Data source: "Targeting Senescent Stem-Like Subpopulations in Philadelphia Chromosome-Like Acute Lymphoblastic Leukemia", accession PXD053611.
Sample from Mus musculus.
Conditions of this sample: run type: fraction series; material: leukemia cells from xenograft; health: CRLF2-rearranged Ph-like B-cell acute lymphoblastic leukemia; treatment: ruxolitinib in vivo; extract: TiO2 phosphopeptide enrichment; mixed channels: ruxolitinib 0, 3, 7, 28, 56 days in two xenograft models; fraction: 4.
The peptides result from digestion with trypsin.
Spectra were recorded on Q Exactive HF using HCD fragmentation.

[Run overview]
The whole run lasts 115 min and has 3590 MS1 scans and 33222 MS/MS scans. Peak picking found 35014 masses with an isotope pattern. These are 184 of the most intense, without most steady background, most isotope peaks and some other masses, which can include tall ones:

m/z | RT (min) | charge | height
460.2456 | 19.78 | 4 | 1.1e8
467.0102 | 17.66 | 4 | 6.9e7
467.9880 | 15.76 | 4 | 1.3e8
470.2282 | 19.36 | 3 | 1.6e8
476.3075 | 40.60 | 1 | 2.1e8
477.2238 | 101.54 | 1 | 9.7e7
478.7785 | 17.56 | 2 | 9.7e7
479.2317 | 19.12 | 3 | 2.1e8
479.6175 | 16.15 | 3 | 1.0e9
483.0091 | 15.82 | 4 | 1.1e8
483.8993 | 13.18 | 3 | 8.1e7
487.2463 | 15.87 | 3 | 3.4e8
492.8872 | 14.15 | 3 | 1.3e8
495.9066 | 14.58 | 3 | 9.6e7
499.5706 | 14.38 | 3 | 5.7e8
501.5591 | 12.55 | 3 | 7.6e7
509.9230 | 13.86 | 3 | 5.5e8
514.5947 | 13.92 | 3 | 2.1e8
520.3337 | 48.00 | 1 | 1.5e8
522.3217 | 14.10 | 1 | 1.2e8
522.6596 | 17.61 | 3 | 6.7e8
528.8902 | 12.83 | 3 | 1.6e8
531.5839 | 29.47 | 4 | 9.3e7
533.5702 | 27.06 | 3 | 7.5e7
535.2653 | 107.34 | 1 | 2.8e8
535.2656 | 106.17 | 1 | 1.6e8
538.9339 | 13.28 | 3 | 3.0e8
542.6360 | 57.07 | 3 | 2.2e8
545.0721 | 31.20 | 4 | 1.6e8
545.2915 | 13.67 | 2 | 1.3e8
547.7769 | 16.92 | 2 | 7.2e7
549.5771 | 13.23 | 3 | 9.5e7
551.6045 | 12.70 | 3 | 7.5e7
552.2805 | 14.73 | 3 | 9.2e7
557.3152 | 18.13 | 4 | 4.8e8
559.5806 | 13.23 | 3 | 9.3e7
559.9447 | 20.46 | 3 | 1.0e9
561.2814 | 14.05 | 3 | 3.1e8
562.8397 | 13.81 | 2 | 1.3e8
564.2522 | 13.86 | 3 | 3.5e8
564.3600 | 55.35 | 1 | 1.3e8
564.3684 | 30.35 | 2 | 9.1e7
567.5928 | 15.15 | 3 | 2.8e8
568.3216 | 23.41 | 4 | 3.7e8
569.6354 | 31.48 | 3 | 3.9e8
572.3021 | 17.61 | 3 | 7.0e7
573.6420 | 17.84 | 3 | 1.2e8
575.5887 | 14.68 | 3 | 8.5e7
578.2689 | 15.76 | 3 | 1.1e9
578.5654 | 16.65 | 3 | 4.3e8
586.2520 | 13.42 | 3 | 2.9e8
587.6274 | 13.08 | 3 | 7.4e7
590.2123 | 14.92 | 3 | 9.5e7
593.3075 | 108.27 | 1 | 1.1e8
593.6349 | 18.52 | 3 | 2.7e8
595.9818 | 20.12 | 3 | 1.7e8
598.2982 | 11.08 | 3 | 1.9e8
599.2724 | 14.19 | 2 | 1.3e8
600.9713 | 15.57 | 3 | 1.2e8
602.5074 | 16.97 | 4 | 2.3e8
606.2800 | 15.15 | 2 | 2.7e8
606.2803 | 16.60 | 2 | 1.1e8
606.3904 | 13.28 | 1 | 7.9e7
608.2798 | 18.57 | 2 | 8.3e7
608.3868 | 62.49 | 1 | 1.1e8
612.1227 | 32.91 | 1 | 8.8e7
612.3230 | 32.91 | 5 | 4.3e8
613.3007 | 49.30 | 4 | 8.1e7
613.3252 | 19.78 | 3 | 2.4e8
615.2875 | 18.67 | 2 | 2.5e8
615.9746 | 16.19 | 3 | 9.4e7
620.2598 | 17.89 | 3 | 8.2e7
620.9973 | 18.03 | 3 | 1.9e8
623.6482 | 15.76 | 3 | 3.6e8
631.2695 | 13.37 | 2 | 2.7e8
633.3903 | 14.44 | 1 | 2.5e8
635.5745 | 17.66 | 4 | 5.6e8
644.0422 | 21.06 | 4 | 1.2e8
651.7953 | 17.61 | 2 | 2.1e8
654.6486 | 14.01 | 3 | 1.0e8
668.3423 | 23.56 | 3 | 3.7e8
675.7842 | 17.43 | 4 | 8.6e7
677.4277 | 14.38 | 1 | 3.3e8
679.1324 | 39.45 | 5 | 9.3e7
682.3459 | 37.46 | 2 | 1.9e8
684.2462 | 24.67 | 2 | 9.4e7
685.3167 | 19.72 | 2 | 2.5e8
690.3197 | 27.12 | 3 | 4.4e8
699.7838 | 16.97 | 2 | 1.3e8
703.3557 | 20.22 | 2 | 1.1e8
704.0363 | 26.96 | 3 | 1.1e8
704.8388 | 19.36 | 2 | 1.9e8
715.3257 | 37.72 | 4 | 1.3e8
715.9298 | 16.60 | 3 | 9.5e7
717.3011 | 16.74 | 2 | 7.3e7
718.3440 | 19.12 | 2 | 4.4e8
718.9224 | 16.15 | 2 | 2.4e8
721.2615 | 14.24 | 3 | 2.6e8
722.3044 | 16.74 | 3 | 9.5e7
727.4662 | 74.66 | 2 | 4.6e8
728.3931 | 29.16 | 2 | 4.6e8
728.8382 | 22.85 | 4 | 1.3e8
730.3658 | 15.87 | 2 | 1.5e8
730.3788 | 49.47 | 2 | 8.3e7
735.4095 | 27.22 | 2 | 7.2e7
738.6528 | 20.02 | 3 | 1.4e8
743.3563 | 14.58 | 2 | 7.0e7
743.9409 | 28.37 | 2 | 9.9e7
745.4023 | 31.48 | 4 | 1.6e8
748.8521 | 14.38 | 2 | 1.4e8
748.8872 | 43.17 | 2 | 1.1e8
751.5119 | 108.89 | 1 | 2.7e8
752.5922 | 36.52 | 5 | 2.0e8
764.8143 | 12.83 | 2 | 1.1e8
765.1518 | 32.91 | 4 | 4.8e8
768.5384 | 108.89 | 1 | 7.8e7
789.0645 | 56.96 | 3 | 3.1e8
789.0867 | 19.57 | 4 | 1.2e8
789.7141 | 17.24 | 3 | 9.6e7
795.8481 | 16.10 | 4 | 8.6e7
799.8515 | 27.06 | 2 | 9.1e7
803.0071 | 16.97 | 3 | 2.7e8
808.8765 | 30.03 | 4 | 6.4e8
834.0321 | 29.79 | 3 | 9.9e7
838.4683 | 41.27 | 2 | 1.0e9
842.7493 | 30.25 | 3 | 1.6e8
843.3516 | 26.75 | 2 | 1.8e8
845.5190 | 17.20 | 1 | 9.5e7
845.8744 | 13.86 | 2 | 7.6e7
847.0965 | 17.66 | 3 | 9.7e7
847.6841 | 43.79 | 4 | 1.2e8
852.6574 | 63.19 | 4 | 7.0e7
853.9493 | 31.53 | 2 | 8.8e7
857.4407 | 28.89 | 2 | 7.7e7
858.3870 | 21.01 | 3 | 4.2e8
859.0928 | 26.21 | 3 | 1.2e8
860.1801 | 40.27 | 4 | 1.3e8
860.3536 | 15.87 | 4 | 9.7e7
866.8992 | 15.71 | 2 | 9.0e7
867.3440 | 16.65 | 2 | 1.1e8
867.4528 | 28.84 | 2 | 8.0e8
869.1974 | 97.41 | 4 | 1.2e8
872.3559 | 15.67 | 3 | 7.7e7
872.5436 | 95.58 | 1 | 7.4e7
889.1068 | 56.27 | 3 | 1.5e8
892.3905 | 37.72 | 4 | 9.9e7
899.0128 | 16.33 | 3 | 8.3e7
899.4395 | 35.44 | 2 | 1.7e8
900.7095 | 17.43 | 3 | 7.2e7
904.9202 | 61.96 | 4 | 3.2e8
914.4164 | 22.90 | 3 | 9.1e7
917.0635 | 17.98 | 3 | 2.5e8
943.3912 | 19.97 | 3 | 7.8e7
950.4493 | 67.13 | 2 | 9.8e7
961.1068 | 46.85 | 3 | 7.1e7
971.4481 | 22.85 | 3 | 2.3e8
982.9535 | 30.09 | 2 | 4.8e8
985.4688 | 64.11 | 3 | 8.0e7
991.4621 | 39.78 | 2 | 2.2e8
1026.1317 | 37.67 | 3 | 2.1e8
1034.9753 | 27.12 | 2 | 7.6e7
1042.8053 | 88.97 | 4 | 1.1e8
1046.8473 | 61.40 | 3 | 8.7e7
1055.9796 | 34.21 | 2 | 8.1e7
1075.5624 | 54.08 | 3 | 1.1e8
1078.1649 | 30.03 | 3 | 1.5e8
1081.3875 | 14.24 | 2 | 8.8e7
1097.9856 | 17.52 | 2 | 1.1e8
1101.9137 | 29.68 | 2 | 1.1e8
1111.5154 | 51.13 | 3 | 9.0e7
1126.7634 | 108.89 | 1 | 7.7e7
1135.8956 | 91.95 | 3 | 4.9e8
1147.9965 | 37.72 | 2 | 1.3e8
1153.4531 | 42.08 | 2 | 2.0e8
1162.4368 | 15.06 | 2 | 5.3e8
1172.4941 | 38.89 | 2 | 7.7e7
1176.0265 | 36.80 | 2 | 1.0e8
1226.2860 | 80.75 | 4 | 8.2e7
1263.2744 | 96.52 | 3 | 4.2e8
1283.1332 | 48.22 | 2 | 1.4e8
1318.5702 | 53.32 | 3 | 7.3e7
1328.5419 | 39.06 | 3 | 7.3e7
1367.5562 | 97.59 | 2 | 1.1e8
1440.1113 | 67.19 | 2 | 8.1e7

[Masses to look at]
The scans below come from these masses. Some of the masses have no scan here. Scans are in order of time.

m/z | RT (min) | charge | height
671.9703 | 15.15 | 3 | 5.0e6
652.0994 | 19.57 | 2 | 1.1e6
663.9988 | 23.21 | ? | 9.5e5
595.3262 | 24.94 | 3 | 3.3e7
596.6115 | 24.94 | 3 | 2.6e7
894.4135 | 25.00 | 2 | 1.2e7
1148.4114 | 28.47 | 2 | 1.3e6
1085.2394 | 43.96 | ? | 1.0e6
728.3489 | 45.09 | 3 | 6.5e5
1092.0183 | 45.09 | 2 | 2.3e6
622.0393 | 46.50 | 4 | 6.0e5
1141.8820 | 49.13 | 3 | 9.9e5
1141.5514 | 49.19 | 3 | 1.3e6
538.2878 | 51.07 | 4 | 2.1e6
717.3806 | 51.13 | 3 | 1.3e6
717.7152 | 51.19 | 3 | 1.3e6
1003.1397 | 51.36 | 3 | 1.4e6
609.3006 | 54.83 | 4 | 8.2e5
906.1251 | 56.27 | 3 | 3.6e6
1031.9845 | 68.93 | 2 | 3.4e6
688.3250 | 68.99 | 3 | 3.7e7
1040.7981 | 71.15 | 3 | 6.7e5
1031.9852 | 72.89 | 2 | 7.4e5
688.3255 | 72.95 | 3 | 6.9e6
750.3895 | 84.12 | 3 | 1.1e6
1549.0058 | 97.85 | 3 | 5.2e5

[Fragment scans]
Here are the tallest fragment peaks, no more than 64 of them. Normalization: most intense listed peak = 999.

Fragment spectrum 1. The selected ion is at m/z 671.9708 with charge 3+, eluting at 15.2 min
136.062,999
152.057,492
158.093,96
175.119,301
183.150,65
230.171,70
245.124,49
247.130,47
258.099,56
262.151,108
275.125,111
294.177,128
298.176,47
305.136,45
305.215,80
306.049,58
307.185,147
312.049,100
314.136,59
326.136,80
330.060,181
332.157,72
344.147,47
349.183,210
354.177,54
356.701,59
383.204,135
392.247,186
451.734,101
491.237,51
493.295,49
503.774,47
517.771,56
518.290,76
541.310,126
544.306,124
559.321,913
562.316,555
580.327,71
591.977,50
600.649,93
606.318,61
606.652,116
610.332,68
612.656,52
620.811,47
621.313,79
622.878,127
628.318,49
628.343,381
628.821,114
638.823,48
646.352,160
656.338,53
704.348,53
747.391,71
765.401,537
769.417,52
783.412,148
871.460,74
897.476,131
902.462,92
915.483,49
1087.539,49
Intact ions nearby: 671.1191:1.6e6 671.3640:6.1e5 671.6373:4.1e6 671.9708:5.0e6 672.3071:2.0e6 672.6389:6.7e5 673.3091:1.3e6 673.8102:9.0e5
Putative IDs:
  [TMTpro]-SGNS[Phospho]IS[Phospho]THHGADPIR picked at isotope +1	35%
  [TMTpro]-SGNS[Phospho]IST[Phospho]HHGADPIR picked at isotope +1	20%
  [TMTpro]-SGNSIS[Phospho]T[Phospho]HHGADPIR picked at isotope +1	10%
  something else	35%
The site of the modification is ambiguous.
Ion assignments (top candidate): 158.09 (y1-NH3), 175.12 (y1), 305.22 (intact tag), 383.20 (y7(2+)), 392.25 (b1), 451.73 (y8(2+)), 610.33 (y6-H2O), 628.34 (y6), 747.39 (y7-H2O), 765.40 (y7), 902.46 (y8)

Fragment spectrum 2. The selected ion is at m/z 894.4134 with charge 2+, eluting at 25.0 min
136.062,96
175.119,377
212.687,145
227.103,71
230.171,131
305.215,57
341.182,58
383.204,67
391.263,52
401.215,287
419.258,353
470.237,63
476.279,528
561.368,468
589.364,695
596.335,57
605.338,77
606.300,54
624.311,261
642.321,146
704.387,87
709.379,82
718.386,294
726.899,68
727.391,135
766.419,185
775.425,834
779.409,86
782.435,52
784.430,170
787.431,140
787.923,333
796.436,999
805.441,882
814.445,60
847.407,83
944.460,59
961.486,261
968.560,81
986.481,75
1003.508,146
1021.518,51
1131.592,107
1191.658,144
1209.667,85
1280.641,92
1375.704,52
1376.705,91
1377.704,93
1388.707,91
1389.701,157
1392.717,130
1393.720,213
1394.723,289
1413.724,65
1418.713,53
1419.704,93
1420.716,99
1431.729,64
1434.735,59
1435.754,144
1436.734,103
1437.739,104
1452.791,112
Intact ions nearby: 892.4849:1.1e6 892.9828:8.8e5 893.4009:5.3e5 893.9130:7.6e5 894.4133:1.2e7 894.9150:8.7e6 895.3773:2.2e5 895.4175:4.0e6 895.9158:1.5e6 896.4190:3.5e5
Putative IDs:
  [TMTpro]-NGLPGS[Phospho]RPGS[Phospho]PER	99%
Ion assignments: 175.12 (y1), 305.22 (intact tag), 383.20 (y3-H2O), 391.26 (a1), 401.22 (y3), 419.26 (b1), 470.24 (y4-H3PO4), 476.28 (b2), 561.37 (a3), 589.36 (b3), 624.31 (y6-H3PO4), 968.56 (b7-H3PO4)

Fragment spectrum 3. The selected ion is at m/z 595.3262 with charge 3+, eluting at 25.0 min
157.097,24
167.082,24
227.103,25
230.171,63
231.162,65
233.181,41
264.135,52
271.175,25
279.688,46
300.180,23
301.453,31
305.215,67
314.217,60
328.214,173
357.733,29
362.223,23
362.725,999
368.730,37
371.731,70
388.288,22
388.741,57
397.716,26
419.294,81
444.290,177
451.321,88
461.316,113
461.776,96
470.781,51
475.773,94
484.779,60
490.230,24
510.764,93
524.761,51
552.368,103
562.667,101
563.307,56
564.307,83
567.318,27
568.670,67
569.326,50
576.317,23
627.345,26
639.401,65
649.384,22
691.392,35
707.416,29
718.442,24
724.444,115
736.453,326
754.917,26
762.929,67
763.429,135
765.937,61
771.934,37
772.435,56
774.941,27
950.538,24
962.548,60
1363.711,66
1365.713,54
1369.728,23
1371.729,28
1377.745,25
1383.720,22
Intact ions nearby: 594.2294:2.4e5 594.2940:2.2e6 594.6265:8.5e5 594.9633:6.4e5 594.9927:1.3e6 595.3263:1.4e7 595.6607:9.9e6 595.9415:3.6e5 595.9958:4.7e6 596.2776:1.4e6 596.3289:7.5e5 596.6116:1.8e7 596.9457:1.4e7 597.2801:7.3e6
Putative IDs: none found

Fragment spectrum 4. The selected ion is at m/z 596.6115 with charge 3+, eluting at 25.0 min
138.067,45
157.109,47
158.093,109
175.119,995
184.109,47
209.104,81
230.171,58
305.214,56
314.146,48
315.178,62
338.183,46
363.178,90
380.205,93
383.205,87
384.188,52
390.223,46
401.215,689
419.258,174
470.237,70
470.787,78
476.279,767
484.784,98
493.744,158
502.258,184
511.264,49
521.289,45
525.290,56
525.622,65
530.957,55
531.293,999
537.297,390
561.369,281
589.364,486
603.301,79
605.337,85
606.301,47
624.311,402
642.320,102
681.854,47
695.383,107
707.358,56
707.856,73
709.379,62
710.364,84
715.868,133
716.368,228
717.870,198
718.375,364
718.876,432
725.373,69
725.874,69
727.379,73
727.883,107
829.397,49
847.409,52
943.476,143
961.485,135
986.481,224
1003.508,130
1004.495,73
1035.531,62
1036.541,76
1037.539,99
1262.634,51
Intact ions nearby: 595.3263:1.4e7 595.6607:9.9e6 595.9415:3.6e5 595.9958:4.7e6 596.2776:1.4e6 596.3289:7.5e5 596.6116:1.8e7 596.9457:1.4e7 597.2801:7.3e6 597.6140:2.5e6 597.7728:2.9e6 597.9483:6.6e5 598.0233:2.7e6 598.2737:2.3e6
The same neutral mass as scan 2, at another charge and at about the same time. The peaks in common include that scan's b1, b2, b3, y1 and y3.
Putative IDs:
  [TMTpro]-NGLPGS[Phospho]RPGS[Phospho]PER	99%
Ion assignments: 157.11 (y1-H2O), 158.09 (y1-NH3), 175.12 (y1), 305.21 (intact tag), 383.21 (y3-H2O), 384.19 (y3-NH3), 401.22 (y3), 419.26 (b1), 470.24 (y4-H3PO4), 476.28 (b2), 484.78 (b7-H3PO4(2+)), 561.37 (a3), 589.36 (b3), 624.31 (y6-H3PO4)

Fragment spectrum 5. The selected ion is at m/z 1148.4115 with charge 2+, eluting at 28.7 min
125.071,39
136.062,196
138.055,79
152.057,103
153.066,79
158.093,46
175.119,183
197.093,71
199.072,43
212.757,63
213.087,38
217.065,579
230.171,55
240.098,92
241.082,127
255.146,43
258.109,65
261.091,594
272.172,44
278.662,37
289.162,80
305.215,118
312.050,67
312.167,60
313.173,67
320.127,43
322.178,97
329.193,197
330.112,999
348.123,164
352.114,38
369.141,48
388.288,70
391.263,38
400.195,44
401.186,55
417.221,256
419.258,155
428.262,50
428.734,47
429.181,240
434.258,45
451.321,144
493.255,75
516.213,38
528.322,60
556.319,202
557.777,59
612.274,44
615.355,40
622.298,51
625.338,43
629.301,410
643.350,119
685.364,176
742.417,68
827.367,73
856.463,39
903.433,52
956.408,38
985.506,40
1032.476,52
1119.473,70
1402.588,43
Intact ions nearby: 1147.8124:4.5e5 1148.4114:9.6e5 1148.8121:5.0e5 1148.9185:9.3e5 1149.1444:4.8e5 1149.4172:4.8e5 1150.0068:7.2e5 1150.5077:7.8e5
Putative IDs:
  [Acetyl]-AM[Oxidation]SVSAEDDDYES[Phospho]EPDQNR	90%
Ion assignments: 158.09 (y1-NH3), 175.12 (y1), 197.09 (b2-CH4SO), 213.09 (internal PD), 261.09 (b2), 289.16 (y2), 320.13 (a3), 330.11 (b3-H2O), 348.12 (b3), 400.20 (y3-NH3), 417.22 (y3), 429.18 (b4-H2O), 516.21 (b5-H2O), 612.27 (y5-NH3), 629.30 (y5), 827.37 (y7-H3PO4), 956.41 (y8-H3PO4), 1119.47 (y9-H3PO4)

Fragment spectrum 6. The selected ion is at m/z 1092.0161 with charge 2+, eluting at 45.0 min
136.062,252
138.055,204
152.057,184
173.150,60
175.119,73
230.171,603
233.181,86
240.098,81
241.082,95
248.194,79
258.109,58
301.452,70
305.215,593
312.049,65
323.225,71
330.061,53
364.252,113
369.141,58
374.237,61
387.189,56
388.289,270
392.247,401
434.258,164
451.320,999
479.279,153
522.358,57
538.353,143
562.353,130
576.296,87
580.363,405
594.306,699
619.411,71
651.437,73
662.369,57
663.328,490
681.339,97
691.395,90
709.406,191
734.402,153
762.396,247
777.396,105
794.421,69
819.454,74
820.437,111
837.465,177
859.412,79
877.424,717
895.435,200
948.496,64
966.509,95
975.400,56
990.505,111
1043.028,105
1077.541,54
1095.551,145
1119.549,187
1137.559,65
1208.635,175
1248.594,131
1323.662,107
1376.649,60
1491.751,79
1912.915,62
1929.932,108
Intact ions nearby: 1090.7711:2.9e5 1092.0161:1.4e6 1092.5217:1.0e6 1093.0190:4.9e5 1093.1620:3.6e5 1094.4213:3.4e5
Putative IDs:
  [TMTpro]-SSDS[Phospho]VDIEEQEEK[TMTpro]	99%
Ion assignments: 240.10 (internal EQ-H2O), 258.11 (internal EQ), 305.22 (intact tag), 364.25 (a1), 392.25 (b1), 451.32 (y1), 479.28 (b2), 562.35 (y2-H2O), 576.30 (b3-H2O), 580.36 (y2), 594.31 (b3), 663.33 (b4-H3PO4), 691.40 (y3-H2O), 709.41 (y3), 762.40 (b5-H3PO4), 819.45 (y4-H2O), 820.44 (y4-NH3), 837.47 (y4), 877.42 (b6-H3PO4), 948.50 (y5-H2O), 966.51 (y5), 975.40 (b6), 990.51 (b7-H3PO4), 1043.03 (precursor-H3PO4(2+)), 1077.54 (y6-H2O), 1095.55 (y6), 1119.55 (b8-H3PO4), 1208.64 (y7), 1248.59 (b9-H3PO4), 1323.66 (y8), 1376.65 (b10-H3PO4), 1491.75 (y10-H3PO4)

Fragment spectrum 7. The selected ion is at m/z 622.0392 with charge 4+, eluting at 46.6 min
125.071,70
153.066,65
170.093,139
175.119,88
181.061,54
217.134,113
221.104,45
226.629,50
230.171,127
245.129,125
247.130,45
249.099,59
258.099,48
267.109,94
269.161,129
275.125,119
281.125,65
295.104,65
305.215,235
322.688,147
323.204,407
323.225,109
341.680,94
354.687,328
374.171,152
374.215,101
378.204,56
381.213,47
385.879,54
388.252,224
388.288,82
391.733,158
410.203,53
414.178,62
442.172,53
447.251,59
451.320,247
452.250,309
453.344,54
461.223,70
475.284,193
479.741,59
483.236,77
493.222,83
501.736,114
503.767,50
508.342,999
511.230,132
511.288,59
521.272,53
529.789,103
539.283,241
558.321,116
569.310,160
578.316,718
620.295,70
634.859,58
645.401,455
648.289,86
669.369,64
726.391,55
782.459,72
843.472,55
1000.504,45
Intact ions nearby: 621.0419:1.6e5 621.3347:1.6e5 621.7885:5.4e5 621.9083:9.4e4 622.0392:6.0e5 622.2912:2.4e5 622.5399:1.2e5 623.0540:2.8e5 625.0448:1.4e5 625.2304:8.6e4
Putative IDs:
  [TMTpro]-M[Oxidation]STS[Phospho]QNS[Phospho]IPFEHHGK[TMTpro] picked at isotope +1	50%
  [TMTpro]-M[Oxidation]ST[Phospho]SQNS[Phospho]IPFEHHGK[TMTpro] picked at isotope +1	40%
  [TMTpro]-M[Oxidation]S[Phospho]TSQNS[Phospho]IPFEHHGK[TMTpro] picked at isotope +1	5%
The site of the modification is ambiguous.
Ion assignments (top candidate): 217.13 (internal PF-CO), 245.13 (internal PF), 247.13 (internal HH-CO), 249.10 (internal EH-H2O), 267.11 (internal EH), 275.13 (internal HH), 305.22 (intact tag), 323.20 (y3(2+)), 374.17 (internal PFE), 385.88 (y7(3+)), 391.73 (y4(2+)), 414.18 (internal FEH), 447.25 (y5-H2O(2+)), 451.32 (y1), 452.25 (b1), 475.28 (b2-CH4SO), 508.34 (y2), 511.23 (internal PFEH), 511.29 (a2), 521.27 (b2-H2O), 529.79 (y6(2+)), 539.28 (b2), 569.31 (y7-H2O(2+)), 578.32 (y7(2+)), 634.86 (y8(2+)), 645.40 (y3), 648.29 (internal PFEHH), 669.37 (y9-H3PO4(2+)), 726.39 (y10-H3PO4(2+)), 782.46 (y4)

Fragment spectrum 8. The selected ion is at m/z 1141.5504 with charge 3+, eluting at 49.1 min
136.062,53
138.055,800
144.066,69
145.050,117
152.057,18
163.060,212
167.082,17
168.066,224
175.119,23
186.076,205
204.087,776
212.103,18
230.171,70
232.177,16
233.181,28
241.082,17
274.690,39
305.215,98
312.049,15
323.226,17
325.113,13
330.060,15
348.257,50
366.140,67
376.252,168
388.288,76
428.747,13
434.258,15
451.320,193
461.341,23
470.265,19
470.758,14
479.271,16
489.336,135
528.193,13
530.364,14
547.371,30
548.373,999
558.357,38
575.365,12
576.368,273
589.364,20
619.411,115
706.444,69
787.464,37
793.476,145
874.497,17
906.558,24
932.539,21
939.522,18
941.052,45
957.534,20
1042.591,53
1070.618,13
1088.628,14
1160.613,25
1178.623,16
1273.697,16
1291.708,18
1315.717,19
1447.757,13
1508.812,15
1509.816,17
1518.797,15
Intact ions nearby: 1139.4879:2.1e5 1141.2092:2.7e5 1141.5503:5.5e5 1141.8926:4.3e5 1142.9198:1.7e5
Putative IDs:
  [TMTpro]-ALSPN[Glycan:HexNAc2Hex7]STISSAPK[TMTpro] picked at isotope +1	90%
Ion assignments: 138.06 (oxonium HexNAc fragment), 144.07 (oxonium HexNAc fragment), 168.07 (oxonium HexNAc-2H2O), 186.08 (oxonium HexNAc-H2O), 204.09 (oxonium HexNAc), 212.10 (internal PN), 274.69 (y2(2+)), 305.22 (intact tag), 348.26 (a1), 366.14 (oxonium HexHexNAc), 376.25 (b1), 451.32 (y1), 461.34 (a2), 489.34 (b2), 528.19 (oxonium Hex2HexNAc), 530.36 (y2-H2O), 548.37 (y2), 558.36 (b3-H2O), 576.37 (b3), 619.41 (y3), 706.44 (y4), 787.46 (b5), 793.48 (y5), 874.50 (b6), 906.56 (y6), 941.05 (Y0(2+)), 957.53 (b7-H2O), 1042.59 (Y1(2+)), 1070.62 (b8-H2O), 1088.63 (b8), 1315.72 (b11-H2O)

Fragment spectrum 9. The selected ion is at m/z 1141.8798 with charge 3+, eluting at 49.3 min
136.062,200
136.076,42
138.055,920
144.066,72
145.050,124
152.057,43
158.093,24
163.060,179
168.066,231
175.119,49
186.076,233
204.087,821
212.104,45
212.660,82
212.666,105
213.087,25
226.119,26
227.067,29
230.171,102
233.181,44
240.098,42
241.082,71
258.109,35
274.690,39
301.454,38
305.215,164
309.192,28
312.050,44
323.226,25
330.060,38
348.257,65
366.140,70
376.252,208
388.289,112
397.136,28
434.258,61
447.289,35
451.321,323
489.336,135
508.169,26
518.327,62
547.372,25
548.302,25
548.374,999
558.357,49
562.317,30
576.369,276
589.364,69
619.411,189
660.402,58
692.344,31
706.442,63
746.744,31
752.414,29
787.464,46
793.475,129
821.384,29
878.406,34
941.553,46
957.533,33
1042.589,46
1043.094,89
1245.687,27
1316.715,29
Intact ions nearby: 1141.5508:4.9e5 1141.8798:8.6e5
Putative IDs: unknown

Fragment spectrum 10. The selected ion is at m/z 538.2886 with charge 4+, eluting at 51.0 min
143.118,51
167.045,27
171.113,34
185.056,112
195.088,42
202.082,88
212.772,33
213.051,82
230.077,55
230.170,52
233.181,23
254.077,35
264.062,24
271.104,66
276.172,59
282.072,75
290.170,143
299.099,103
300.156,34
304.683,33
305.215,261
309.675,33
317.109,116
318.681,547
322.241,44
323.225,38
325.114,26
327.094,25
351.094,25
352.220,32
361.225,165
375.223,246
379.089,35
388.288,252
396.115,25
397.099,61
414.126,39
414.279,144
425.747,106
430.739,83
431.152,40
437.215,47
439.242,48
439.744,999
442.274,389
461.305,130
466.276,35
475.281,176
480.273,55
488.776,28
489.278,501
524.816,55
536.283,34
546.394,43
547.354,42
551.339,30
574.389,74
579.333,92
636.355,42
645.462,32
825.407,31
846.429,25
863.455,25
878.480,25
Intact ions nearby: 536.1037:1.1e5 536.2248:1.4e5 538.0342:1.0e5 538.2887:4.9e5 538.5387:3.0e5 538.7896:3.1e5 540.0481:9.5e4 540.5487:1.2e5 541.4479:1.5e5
Putative IDs:
  [TMTpro]-HHGLEVVIK[TMTpro]NDS[Phospho]N	99%
Ion assignments: 143.12 (internal GL-CO), 171.11 (internal GL), 195.09 (internal HG), 202.08 (y2-H3PO4), 230.08 (internal ND), 290.17 (b2(2+)), 300.16 (internal GLE), 305.22 (intact tag), 309.68 (b3-H2O(2+)), 317.11 (y3-H3PO4), 318.68 (b3(2+)), 375.22 (b4(2+)), 414.28 (a1), 430.74 (b5-H2O(2+)), 431.15 (y4-H3PO4), 437.22 (internal HGLE), 439.74 (b5(2+)), 442.27 (b1), 480.27 (b6-H2O(2+)), 488.78 (y6-H3PO4(2+)), 489.28 (b6(2+)), 546.39 (internal IK[TMTpro]), 547.35 (internal K[TMTpro]N), 551.34 (a2), 579.33 (b2), 636.36 (b3), 645.46 (internal VIK[TMTpro]), 863.46 (y5-H3PO4), 878.48 (b5)

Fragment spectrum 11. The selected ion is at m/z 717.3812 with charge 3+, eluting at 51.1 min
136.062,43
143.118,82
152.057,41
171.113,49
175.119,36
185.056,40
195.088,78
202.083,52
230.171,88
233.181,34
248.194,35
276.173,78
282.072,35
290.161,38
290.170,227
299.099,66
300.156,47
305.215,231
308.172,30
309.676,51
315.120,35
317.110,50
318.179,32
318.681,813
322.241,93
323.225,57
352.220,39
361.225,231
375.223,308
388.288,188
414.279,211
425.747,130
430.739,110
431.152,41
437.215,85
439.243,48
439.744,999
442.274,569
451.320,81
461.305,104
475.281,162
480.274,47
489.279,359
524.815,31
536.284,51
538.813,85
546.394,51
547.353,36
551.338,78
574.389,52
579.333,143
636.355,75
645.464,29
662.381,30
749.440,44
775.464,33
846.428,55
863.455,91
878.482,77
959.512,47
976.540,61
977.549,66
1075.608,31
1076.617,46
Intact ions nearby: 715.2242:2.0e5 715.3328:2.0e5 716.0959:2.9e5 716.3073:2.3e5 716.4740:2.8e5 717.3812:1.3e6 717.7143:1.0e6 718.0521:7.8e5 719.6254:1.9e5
The same neutral mass as scan 10, at another charge and at about the same time. Shared peaks include that scan's b2, b2(2+), b3, b3(2+), b4(2+), b5, b5(2+) and b6(2+).
Putative IDs:
  [TMTpro]-HHGLEVVIK[TMTpro]NDS[Phospho]N	99%
Ion assignments: 143.12 (internal GL-CO), 171.11 (internal GL), 195.09 (internal HG), 202.08 (y2-H3PO4), 290.17 (b2(2+)), 300.16 (internal GLE), 305.22 (intact tag), 308.17 (internal HGL), 309.68 (b3-H2O(2+)), 317.11 (y3-H3PO4), 318.68 (b3(2+)), 375.22 (b4(2+)), 414.28 (a1), 430.74 (b5-H2O(2+)), 431.15 (y4-H3PO4), 437.22 (internal HGLE), 439.74 (b5(2+)), 442.27 (b1), 480.27 (b6-H2O(2+)), 489.28 (b6(2+)), 538.81 (b7(2+)), 546.39 (internal IK[TMTpro]), 547.35 (internal K[TMTpro]N), 551.34 (a2), 579.33 (b2), 636.36 (b3), 645.46 (internal VIK[TMTpro]), 662.38 (internal K[TMTpro]ND), 749.44 (b4), 775.46 (internal IK[TMTpro]ND), 846.43 (y12-NH3(2+)), 863.46 (y5-H3PO4), 878.48 (b5), 976.54 (y6-H3PO4), 977.55 (b6), 1075.61 (y7-H3PO4), 1076.62 (b7)

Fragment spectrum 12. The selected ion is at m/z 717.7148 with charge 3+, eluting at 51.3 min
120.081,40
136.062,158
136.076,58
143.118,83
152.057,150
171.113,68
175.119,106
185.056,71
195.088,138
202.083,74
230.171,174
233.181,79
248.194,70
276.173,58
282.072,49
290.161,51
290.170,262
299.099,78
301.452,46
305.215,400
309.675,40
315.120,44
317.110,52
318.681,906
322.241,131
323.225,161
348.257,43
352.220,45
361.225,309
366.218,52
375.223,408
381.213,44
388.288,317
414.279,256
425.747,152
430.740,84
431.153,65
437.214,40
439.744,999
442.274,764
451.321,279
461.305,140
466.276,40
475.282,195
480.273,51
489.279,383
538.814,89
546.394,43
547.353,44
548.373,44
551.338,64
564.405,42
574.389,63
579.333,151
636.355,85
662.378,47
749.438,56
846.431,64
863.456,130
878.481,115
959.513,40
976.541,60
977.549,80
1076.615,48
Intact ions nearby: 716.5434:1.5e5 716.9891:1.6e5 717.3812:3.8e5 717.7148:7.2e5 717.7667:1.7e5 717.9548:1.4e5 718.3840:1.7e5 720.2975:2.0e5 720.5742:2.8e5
Putative IDs:
  [TMTpro]-HHGLEVVIK[TMTpro]NDS[Phospho]N picked at isotope +1	99%
Ion assignments: 143.12 (internal GL-CO), 171.11 (internal GL), 195.09 (internal HG), 202.08 (y2-H3PO4), 290.17 (b2(2+)), 305.22 (intact tag), 309.68 (b3-H2O(2+)), 317.11 (y3-H3PO4), 318.68 (b3(2+)), 366.22 (b4-H2O(2+)), 375.22 (b4(2+)), 414.28 (a1), 430.74 (b5-H2O(2+)), 431.15 (y4-H3PO4), 437.21 (internal HGLE), 439.74 (b5(2+)), 442.27 (b1), 480.27 (b6-H2O(2+)), 489.28 (b6(2+)), 538.81 (b7(2+)), 546.39 (internal IK[TMTpro]), 547.35 (internal K[TMTpro]N), 551.34 (a2), 579.33 (b2), 636.36 (b3), 662.38 (internal K[TMTpro]ND), 749.44 (b4), 863.46 (y5-H3PO4), 878.48 (b5), 976.54 (y6-H3PO4), 977.55 (b6), 1076.62 (b7)

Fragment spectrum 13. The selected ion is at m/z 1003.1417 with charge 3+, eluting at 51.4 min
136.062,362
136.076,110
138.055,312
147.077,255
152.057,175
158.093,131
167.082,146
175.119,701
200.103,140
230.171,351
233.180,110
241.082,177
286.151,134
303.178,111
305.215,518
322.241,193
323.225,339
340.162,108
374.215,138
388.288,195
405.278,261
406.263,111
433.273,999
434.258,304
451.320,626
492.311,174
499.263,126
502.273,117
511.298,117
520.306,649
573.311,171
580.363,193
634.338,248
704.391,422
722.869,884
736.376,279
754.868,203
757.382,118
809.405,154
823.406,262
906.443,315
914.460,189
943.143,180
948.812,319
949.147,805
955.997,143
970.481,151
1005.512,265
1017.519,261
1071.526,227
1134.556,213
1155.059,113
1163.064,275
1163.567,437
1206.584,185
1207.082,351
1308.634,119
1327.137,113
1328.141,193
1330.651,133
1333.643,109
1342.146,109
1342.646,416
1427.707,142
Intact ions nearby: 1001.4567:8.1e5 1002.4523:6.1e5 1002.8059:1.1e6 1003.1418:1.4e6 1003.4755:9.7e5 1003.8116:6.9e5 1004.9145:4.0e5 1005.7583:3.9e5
Putative IDs:
  [TMTpro]-QSPSPSEVSQS[Phospho]PGREVM[Oxidation]SYAQAQR picked at isotope +1	50%
  [TMTpro]-QSPSPSEVS[Phospho]QSPGREVM[Oxidation]SYAQAQR picked at isotope +1	25%
  [TMTpro]-QSPSPSEVS[Phospho]QSP[Oxidation]GREVMSYAQAQR picked at isotope +1	15%
  [TMTpro]-QSPSPS[Phospho]EVSQSPGREVM[Oxidation]SYAQAQR picked at isotope +1	5%
The site of the modification is ambiguous.
Ion assignments (top candidate): 136.08 (Imm-Y), 158.09 (y1-NH3), 175.12 (y1), 286.15 (y2-NH3), 303.18 (y2), 305.22 (intact tag), 374.22 (y3), 405.28 (a1), 433.27 (b1), 492.31 (a2), 502.27 (y4), 520.31 (b2), 573.31 (y5), 704.39 (b4), 722.87 (y13-CH4SO(2+)), 736.38 (y6), 754.87 (y13(2+)), 823.41 (y7), 906.44 (y8-CH4SO), 1005.51 (y9-CH4SO), 1017.52 (b7), 1134.56 (y10-CH4SO)

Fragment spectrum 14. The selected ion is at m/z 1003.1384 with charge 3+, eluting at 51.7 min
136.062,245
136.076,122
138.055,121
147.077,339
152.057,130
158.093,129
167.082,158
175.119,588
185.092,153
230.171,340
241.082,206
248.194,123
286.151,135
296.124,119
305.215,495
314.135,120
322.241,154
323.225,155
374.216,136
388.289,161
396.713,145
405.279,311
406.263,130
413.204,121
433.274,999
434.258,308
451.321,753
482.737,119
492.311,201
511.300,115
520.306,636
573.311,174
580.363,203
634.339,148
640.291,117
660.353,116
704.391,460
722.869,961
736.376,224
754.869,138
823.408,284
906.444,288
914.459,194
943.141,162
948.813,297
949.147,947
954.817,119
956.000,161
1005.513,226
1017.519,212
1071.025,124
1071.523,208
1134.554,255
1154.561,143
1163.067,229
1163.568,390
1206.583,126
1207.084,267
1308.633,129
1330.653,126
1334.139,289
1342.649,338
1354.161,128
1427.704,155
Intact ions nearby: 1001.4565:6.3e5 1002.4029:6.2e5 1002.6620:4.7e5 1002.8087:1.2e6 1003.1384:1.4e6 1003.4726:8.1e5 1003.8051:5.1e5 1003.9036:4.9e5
Putative IDs:
  [TMTpro]-QSPSPSEVSQS[Phospho]PGREVM[Oxidation]SYAQAQR picked at isotope +1	45%
  [TMTpro]-QSPSPSEVS[Phospho]QSPGREVM[Oxidation]SYAQAQR picked at isotope +1	20%
  [TMTpro]-QSPSPSEVS[Phospho]QSP[Oxidation]GREVMSYAQAQR picked at isotope +1	15%
  [TMTpro]-QSPSPS[Phospho]EVSQSPGREVM[Oxidation]SYAQAQR picked at isotope +1	5%
The site of the modification is ambiguous.
Ion assignments (top candidate): 136.08 (Imm-Y), 158.09 (y1-NH3), 175.12 (y1), 286.15 (y2-NH3), 296.12 (internal PSE-H2O), 305.22 (intact tag), 314.14 (internal PSE), 374.22 (y3), 405.28 (a1), 413.20 (internal PSEV), 433.27 (b1), 492.31 (a2), 520.31 (b2), 573.31 (y5), 704.39 (b4), 722.87 (y13-CH4SO(2+)), 736.38 (y6), 754.87 (y13(2+)), 823.41 (y7), 906.44 (y8-CH4SO), 1005.51 (y9-CH4SO), 1017.52 (b7), 1134.55 (y10-CH4SO)

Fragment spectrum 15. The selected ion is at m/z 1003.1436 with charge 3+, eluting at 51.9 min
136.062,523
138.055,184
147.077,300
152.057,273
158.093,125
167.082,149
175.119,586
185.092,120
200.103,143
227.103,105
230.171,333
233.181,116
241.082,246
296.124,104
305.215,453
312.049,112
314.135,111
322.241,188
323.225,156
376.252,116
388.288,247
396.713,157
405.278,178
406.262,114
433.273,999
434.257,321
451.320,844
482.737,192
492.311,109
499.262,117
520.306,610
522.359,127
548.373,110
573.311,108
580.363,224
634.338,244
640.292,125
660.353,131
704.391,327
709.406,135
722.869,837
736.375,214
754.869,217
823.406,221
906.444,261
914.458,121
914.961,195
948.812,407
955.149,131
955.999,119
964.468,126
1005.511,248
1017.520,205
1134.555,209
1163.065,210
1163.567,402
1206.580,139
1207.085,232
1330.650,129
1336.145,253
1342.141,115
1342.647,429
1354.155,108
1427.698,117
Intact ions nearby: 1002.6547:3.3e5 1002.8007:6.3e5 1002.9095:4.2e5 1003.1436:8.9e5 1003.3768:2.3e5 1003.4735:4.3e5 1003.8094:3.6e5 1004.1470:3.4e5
Putative IDs:
  [TMTpro]-QSPSPSEVSQS[Phospho]PGREVM[Oxidation]SYAQAQR picked at isotope +1	40%
  [TMTpro]-QSPSPSEVSQS[Phospho]P[Oxidation]GREVMSYAQAQR picked at isotope +1	25%
  [TMTpro]-QSPSPSEVS[Phospho]QSPGREVM[Oxidation]SYAQAQR picked at isotope +1	15%
  [TMTpro]-QSPSPS[Phospho]EVSQSPGREVM[Oxidation]SYAQAQR picked at isotope +1	5%
The site of the modification is ambiguous.
Ion assignments (top candidate): 158.09 (y1-NH3), 175.12 (y1), 296.12 (internal PSE-H2O), 305.22 (intact tag), 314.14 (internal PSE), 405.28 (a1), 433.27 (b1), 492.31 (a2), 520.31 (b2), 573.31 (y5), 704.39 (b4), 722.87 (y13-CH4SO(2+)), 736.38 (y6), 754.87 (y13(2+)), 823.41 (y7), 906.44 (y8-CH4SO), 1005.51 (y9-CH4SO), 1017.52 (b7), 1134.56 (y10-CH4SO)

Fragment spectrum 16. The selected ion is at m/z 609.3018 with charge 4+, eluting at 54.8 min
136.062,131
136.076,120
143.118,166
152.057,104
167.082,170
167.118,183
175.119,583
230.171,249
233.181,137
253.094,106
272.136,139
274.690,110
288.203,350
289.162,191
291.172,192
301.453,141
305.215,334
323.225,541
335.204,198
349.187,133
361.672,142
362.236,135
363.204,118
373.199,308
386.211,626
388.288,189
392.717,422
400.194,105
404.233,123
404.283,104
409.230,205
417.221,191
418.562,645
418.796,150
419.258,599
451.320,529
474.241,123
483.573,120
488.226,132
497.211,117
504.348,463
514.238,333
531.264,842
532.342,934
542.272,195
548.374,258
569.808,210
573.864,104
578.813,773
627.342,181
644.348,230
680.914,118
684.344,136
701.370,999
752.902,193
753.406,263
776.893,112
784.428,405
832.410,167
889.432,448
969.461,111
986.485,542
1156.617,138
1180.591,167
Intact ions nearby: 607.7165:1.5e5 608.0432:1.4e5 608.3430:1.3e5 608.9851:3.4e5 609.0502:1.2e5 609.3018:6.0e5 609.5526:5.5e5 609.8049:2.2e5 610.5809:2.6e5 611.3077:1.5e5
Putative IDs:
  [TMTpro]-GGLHDFRS[Phospho]PPPGMGLNQNR	99%
Ion assignments: 175.12 (y1), 253.09 (internal HD), 272.14 (y2-NH3), 289.16 (y2), 305.22 (intact tag), 335.20 (b4(2+)), 349.19 (internal PPPG), 362.24 (b1), 363.20 (b7(3+)), 392.72 (b5(2+)), 400.19 (y3-NH3), 417.22 (y3), 419.26 (b2), 483.57 (b10(3+)), 504.35 (a3), 514.24 (y4-NH3), 531.26 (y4), 532.34 (b3), 542.27 (y10(2+)), 578.81 (b8-H3PO4(2+)), 627.34 (b9-H3PO4(2+)), 644.35 (y5), 684.34 (y6-NH3), 701.37 (y6), 752.90 (b12-H3PO4(2+)), 753.41 (b12-H3PO4(2+) iso1), 776.89 (y14-H3PO4(2+)), 784.43 (b5), 832.41 (y7), 889.43 (y8), 969.46 (y9-NH3), 986.49 (y9), 1156.62 (b8-H3PO4), 1180.59 (y11)

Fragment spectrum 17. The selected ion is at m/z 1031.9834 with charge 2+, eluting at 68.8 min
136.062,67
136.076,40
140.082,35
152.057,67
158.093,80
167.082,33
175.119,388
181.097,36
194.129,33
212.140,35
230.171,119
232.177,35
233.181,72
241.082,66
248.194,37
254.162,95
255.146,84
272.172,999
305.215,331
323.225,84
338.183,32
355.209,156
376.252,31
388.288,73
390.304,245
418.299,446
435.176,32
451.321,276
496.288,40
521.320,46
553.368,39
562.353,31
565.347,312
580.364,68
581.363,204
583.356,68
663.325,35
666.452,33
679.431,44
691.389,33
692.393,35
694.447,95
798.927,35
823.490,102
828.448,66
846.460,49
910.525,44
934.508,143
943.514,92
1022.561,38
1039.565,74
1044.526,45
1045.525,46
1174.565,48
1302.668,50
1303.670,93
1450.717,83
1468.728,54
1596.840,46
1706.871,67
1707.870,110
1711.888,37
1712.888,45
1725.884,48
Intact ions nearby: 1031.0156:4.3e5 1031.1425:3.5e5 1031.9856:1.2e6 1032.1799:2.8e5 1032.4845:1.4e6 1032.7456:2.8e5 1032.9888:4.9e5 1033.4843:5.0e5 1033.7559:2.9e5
Putative IDs:
  [TMTpro]-IYLESEHGS[Phospho]PLT[Phospho]PR	98%
Ion assignments: 136.08 (Imm-Y), 158.09 (y1-NH3), 175.12 (y1), 254.16 (y2-H2O), 255.15 (y2-NH3), 272.17 (y2), 305.22 (intact tag), 355.21 (y3-H3PO4), 390.30 (a1), 418.30 (b1), 435.18 (y3-H2O), 553.37 (a2), 565.35 (y5-H3PO4), 581.36 (b2), 663.33 (y5), 666.45 (a3), 694.45 (b3), 823.49 (b4), 910.53 (b5), 1039.57 (b6), 1302.67 (b9-H3PO4)

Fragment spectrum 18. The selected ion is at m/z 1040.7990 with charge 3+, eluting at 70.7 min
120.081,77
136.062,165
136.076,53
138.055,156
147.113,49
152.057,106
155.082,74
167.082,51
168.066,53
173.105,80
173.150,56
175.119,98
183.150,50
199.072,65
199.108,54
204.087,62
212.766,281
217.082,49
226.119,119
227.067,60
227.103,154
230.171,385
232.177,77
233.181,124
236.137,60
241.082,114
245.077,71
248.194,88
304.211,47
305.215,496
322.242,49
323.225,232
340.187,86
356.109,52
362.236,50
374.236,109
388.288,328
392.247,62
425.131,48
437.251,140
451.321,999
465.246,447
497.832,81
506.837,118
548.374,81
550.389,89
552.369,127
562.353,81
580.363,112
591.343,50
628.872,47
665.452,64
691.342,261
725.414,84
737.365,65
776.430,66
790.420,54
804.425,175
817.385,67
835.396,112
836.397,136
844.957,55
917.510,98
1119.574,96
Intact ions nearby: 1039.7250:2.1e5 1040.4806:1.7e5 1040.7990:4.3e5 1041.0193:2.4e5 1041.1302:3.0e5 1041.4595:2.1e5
Putative IDs:
  [TMTpro]-C[Carbamidomethyl]PEILSDES[Phospho]S[Phospho]S[Phospho]DEDEK[TMTpro]K[TMTpro]	60%
  [TMTpro]-C[Carbamidomethyl]PEILS[Phospho]DES[Phospho]S[Phospho]SDEDEK[TMTpro]K[TMTpro]	10%
  [TMTpro]-C[Carbamidomethyl]PEILS[Phospho]DES[Phospho]SS[Phospho]DEDEK[TMTpro]K[TMTpro]	10%
  [TMTpro]-C[Carbamidomethyl]PEILS[Phospho]DESS[Phospho]S[Phospho]DEDEK[TMTpro]K[TMTpro]	10%
The site of the modification is ambiguous.
Ion assignments (top candidate): 305.22 (intact tag), 340.19 (internal PEI), 437.25 (a1), 451.32 (y1), 465.25 (b1), 497.83 (y3-H2O(2+)), 506.84 (y3(2+)), 628.87 (y5(2+)), 691.34 (b3), 776.43 (a4), 804.43 (b4), 917.51 (b5), 1119.57 (b7)

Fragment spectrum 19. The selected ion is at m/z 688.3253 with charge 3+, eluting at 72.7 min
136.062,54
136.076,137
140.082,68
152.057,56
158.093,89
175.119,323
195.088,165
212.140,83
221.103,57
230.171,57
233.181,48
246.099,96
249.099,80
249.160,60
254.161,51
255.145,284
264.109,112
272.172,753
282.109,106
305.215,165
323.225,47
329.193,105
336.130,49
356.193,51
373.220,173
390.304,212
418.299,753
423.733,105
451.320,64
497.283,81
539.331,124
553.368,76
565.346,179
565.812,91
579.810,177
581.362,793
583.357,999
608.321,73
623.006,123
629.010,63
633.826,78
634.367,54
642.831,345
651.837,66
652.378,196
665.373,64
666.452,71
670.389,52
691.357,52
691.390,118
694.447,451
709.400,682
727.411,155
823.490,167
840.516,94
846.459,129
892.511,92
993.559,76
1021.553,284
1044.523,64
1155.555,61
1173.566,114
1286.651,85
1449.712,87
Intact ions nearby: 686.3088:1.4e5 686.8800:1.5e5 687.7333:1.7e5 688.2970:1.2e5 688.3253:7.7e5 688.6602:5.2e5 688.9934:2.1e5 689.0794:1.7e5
The same neutral mass as scan 17, at another charge, but 4 min later. A modification may sit on another residue here, which would move the fragments between the two sites. The peaks in common include scan 17's b1, b2, b3, b4, y1 and y2.
Putative IDs:
  [TMTpro]-IYLES[Phospho]EHGS[Phospho]PLTPR	99%
Ion assignments: 136.08 (Imm-Y), 158.09 (y1-NH3), 175.12 (y1), 195.09 (internal HG), 254.16 (y2-H2O), 255.15 (y2-NH3), 272.17 (y2), 305.22 (intact tag), 356.19 (y3-NH3), 373.22 (y3), 390.30 (a1), 418.30 (b1), 423.73 (y8-H3PO4(2+)), 553.37 (a2), 565.35 (y5-H2O), 579.81 (b7-H3PO4(2+)), 581.36 (b2), 583.36 (y5), 608.32 (b8-H3PO4(2+)), 652.38 (y6-H3PO4), 666.45 (a3), 694.45 (b3), 709.40 (y7-H3PO4), 823.49 (b4), 846.46 (y8-H3PO4), 892.51 (b5-H3PO4), 1021.55 (b6-H3PO4)

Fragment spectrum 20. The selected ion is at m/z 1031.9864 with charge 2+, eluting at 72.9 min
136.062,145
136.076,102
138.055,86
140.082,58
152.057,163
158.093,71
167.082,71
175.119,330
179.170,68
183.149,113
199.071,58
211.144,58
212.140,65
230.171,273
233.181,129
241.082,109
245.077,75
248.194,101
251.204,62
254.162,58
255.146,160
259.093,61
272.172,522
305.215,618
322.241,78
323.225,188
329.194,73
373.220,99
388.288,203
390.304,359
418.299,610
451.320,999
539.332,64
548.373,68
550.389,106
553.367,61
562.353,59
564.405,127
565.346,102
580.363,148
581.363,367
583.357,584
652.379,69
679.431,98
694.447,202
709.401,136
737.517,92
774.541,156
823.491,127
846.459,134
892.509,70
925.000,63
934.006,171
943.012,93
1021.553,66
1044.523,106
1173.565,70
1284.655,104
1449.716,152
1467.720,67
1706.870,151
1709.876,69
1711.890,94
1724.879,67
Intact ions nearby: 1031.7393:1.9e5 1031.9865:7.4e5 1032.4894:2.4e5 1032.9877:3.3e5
Same neutral mass as scan 19, at another charge and at about the same time. The peaks in common include that scan's b1, b2, b3, b4, y1, y2, y3 and y5.
Putative IDs:
  [TMTpro]-IYLES[Phospho]EHGS[Phospho]PLTPR	99%
Ion assignments: 136.08 (Imm-Y), 158.09 (y1-NH3), 175.12 (y1), 183.15 (internal PL-CO), 211.14 (internal PL), 254.16 (y2-H2O), 255.15 (y2-NH3), 272.17 (y2), 305.22 (intact tag), 373.22 (y3), 390.30 (a1), 418.30 (b1), 553.37 (a2), 565.35 (y5-H2O), 581.36 (b2), 583.36 (y5), 652.38 (y6-H3PO4), 694.45 (b3), 709.40 (y7-H3PO4), 823.49 (b4), 846.46 (y8-H3PO4), 892.51 (b5-H3PO4), 1021.55 (b6-H3PO4)

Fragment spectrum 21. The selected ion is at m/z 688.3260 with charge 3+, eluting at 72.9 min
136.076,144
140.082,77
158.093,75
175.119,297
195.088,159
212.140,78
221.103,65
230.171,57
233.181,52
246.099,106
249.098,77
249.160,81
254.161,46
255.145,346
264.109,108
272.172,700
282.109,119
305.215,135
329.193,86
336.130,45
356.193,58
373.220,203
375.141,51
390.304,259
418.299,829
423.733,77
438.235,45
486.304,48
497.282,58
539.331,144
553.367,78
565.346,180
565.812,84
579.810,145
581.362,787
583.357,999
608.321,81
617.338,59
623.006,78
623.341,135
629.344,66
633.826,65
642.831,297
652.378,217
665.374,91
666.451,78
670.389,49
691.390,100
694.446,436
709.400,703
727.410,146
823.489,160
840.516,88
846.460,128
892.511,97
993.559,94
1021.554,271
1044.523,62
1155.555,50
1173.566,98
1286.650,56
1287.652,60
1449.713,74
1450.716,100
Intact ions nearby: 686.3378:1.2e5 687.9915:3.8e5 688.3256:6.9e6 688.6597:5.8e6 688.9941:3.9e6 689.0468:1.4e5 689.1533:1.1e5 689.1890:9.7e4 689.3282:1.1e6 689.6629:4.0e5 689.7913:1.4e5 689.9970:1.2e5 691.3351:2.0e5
The same neutral mass as scan 20, at another charge and at about the same time. Recurring here: scan 20's b1, b2, b3, b4, y1, y2, y3 and y5.
Putative IDs:
  [TMTpro]-IYLES[Phospho]EHGS[Phospho]PLTPR	99%
Ion assignments: 136.08 (Imm-Y), 158.09 (y1-NH3), 175.12 (y1), 195.09 (internal HG), 254.16 (y2-H2O), 255.15 (y2-NH3), 272.17 (y2), 305.22 (intact tag), 356.19 (y3-NH3), 373.22 (y3), 390.30 (a1), 418.30 (b1), 423.73 (y8-H3PO4(2+)), 486.30 (y4), 553.37 (a2), 565.35 (y5-H2O), 579.81 (b7-H3PO4(2+)), 581.36 (b2), 583.36 (y5), 608.32 (b8-H3PO4(2+)), 652.38 (y6-H3PO4), 666.45 (a3), 694.45 (b3), 709.40 (y7-H3PO4), 823.49 (b4), 846.46 (y8-H3PO4), 892.51 (b5-H3PO4), 1021.55 (b6-H3PO4)

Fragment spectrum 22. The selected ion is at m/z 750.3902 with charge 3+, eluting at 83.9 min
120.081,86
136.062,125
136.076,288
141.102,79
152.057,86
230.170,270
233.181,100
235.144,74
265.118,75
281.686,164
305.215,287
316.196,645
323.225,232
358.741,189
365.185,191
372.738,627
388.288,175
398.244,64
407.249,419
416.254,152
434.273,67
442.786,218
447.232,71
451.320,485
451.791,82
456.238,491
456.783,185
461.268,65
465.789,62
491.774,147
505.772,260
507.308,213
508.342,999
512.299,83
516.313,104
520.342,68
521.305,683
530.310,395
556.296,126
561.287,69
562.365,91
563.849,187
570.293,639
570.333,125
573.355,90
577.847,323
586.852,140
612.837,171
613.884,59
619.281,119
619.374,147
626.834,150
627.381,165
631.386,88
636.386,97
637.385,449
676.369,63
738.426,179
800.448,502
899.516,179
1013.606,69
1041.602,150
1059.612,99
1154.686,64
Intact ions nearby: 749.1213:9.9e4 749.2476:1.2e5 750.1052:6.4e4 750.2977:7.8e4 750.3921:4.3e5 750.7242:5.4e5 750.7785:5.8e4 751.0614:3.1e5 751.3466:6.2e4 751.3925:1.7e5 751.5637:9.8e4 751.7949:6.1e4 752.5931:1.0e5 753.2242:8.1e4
Putative IDs:
  [TMTpro]-TRS[Phospho]LS[Phospho]VEIVYEGK[TMTpro]	99%
Ion assignments: 136.08 (Imm-Y), 281.69 (b2(2+)), 305.22 (intact tag), 316.20 (b3-H3PO4(2+)), 365.19 (b3(2+)), 372.74 (b4-H3PO4(2+)), 451.32 (y1), 456.24 (b5-H3PO4(2+)), 505.77 (b6-H3PO4(2+)), 508.34 (y2), 562.37 (b2), 570.29 (b7-H3PO4(2+)), 619.28 (b7(2+)), 619.37 (y3-H2O), 626.83 (b8-H3PO4(2+)), 631.39 (b3-H3PO4), 637.39 (y3), 676.37 (b9-H3PO4(2+)), 800.45 (y4), 899.52 (y5)

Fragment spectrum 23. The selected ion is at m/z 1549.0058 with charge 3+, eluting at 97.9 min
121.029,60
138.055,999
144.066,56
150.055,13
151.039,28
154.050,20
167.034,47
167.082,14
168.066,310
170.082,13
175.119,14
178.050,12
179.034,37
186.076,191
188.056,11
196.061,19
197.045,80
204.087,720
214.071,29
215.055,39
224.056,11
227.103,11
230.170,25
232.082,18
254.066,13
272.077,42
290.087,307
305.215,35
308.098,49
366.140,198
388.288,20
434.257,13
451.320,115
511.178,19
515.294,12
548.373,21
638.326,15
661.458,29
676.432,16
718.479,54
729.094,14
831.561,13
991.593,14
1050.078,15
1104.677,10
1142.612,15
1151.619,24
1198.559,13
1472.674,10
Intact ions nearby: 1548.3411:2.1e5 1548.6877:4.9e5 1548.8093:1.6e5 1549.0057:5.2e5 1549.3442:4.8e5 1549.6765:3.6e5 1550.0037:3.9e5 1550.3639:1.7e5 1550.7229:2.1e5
Putative IDs:
  [TMTpro]-N[Glycan:HexNAc4Hex5NeuGc3]STLC[Carbamidomethyl]DLC[Carbamidomethyl]IGPLK[TMTpro] picked at isotope +2	90%
Ion assignments: 138.06 (oxonium HexNAc fragment), 144.07 (oxonium HexNAc fragment), 168.07 (oxonium HexNAc-2H2O), 186.08 (oxonium HexNAc-H2O), 204.09 (oxonium HexNAc), 290.09 (oxonium NeuGc-H2O), 305.22 (intact tag), 308.10 (oxonium NeuGc), 366.14 (oxonium HexHexNAc), 451.32 (y1), 661.46 (y3), 718.48 (y4), 831.56 (y5), 991.59 (y6), 1050.08 (Y0(2+)), 1104.68 (y7), 1151.62 (Y1(2+))

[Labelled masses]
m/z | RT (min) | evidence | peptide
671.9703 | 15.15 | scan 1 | [TMTpro]-SGNS[Phospho]IS[Phospho]THHGADPIR picked at isotope +1 (only a guess)
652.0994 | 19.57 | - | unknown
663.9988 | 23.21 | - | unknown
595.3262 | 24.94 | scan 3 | unknown
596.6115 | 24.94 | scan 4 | [TMTpro]-NGLPGS[Phospho]RPGS[Phospho]PER
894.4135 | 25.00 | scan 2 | [TMTpro]-NGLPGS[Phospho]RPGS[Phospho]PER
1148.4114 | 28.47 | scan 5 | [Acetyl]-AM[Oxidation]SVSAEDDDYES[Phospho]EPDQNR
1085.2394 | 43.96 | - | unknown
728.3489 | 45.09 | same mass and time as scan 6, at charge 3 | [TMTpro]-SSDS[Phospho]VDIEEQEEK[TMTpro]
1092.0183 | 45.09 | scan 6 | [TMTpro]-SSDS[Phospho]VDIEEQEEK[TMTpro]
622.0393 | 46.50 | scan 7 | [TMTpro]-M[Oxidation]STS[Phospho]QNS[Phospho]IPFEHHGK[TMTpro] picked at isotope +1 (site uncertain)
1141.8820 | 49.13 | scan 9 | unknown
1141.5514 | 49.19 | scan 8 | [TMTpro]-ALSPN[Glycan:HexNAc2Hex7]STISSAPK[TMTpro] picked at isotope +1
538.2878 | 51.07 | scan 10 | [TMTpro]-HHGLEVVIK[TMTpro]NDS[Phospho]N
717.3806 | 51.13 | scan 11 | [TMTpro]-HHGLEVVIK[TMTpro]NDS[Phospho]N
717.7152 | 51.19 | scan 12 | [TMTpro]-HHGLEVVIK[TMTpro]NDS[Phospho]N picked at isotope +1
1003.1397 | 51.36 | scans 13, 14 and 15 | [TMTpro]-QSPSPSEVSQS[Phospho]PGREVM[Oxidation]SYAQAQR picked at isotope +1 (site uncertain)
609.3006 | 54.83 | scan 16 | [TMTpro]-GGLHDFRS[Phospho]PPPGMGLNQNR
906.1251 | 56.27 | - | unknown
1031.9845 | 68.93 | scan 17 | [TMTpro]-IYLESEHGS[Phospho]PLT[Phospho]PR
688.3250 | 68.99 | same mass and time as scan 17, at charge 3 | [TMTpro]-IYLESEHGS[Phospho]PLT[Phospho]PR
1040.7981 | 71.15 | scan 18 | [TMTpro]-C[Carbamidomethyl]PEILSDES[Phospho]S[Phospho]S[Phospho]DEDEK[TMTpro]K[TMTpro] (site uncertain)
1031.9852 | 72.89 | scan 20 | [TMTpro]-IYLES[Phospho]EHGS[Phospho]PLTPR
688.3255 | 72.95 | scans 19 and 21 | [TMTpro]-IYLES[Phospho]EHGS[Phospho]PLTPR
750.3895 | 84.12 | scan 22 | [TMTpro]-TRS[Phospho]LS[Phospho]VEIVYEGK[TMTpro]
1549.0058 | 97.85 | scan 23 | [TMTpro]-N[Glycan:HexNAc4Hex5NeuGc3]STLC[Carbamidomethyl]DLC[Carbamidomethyl]IGPLK[TMTpro] picked at isotope +2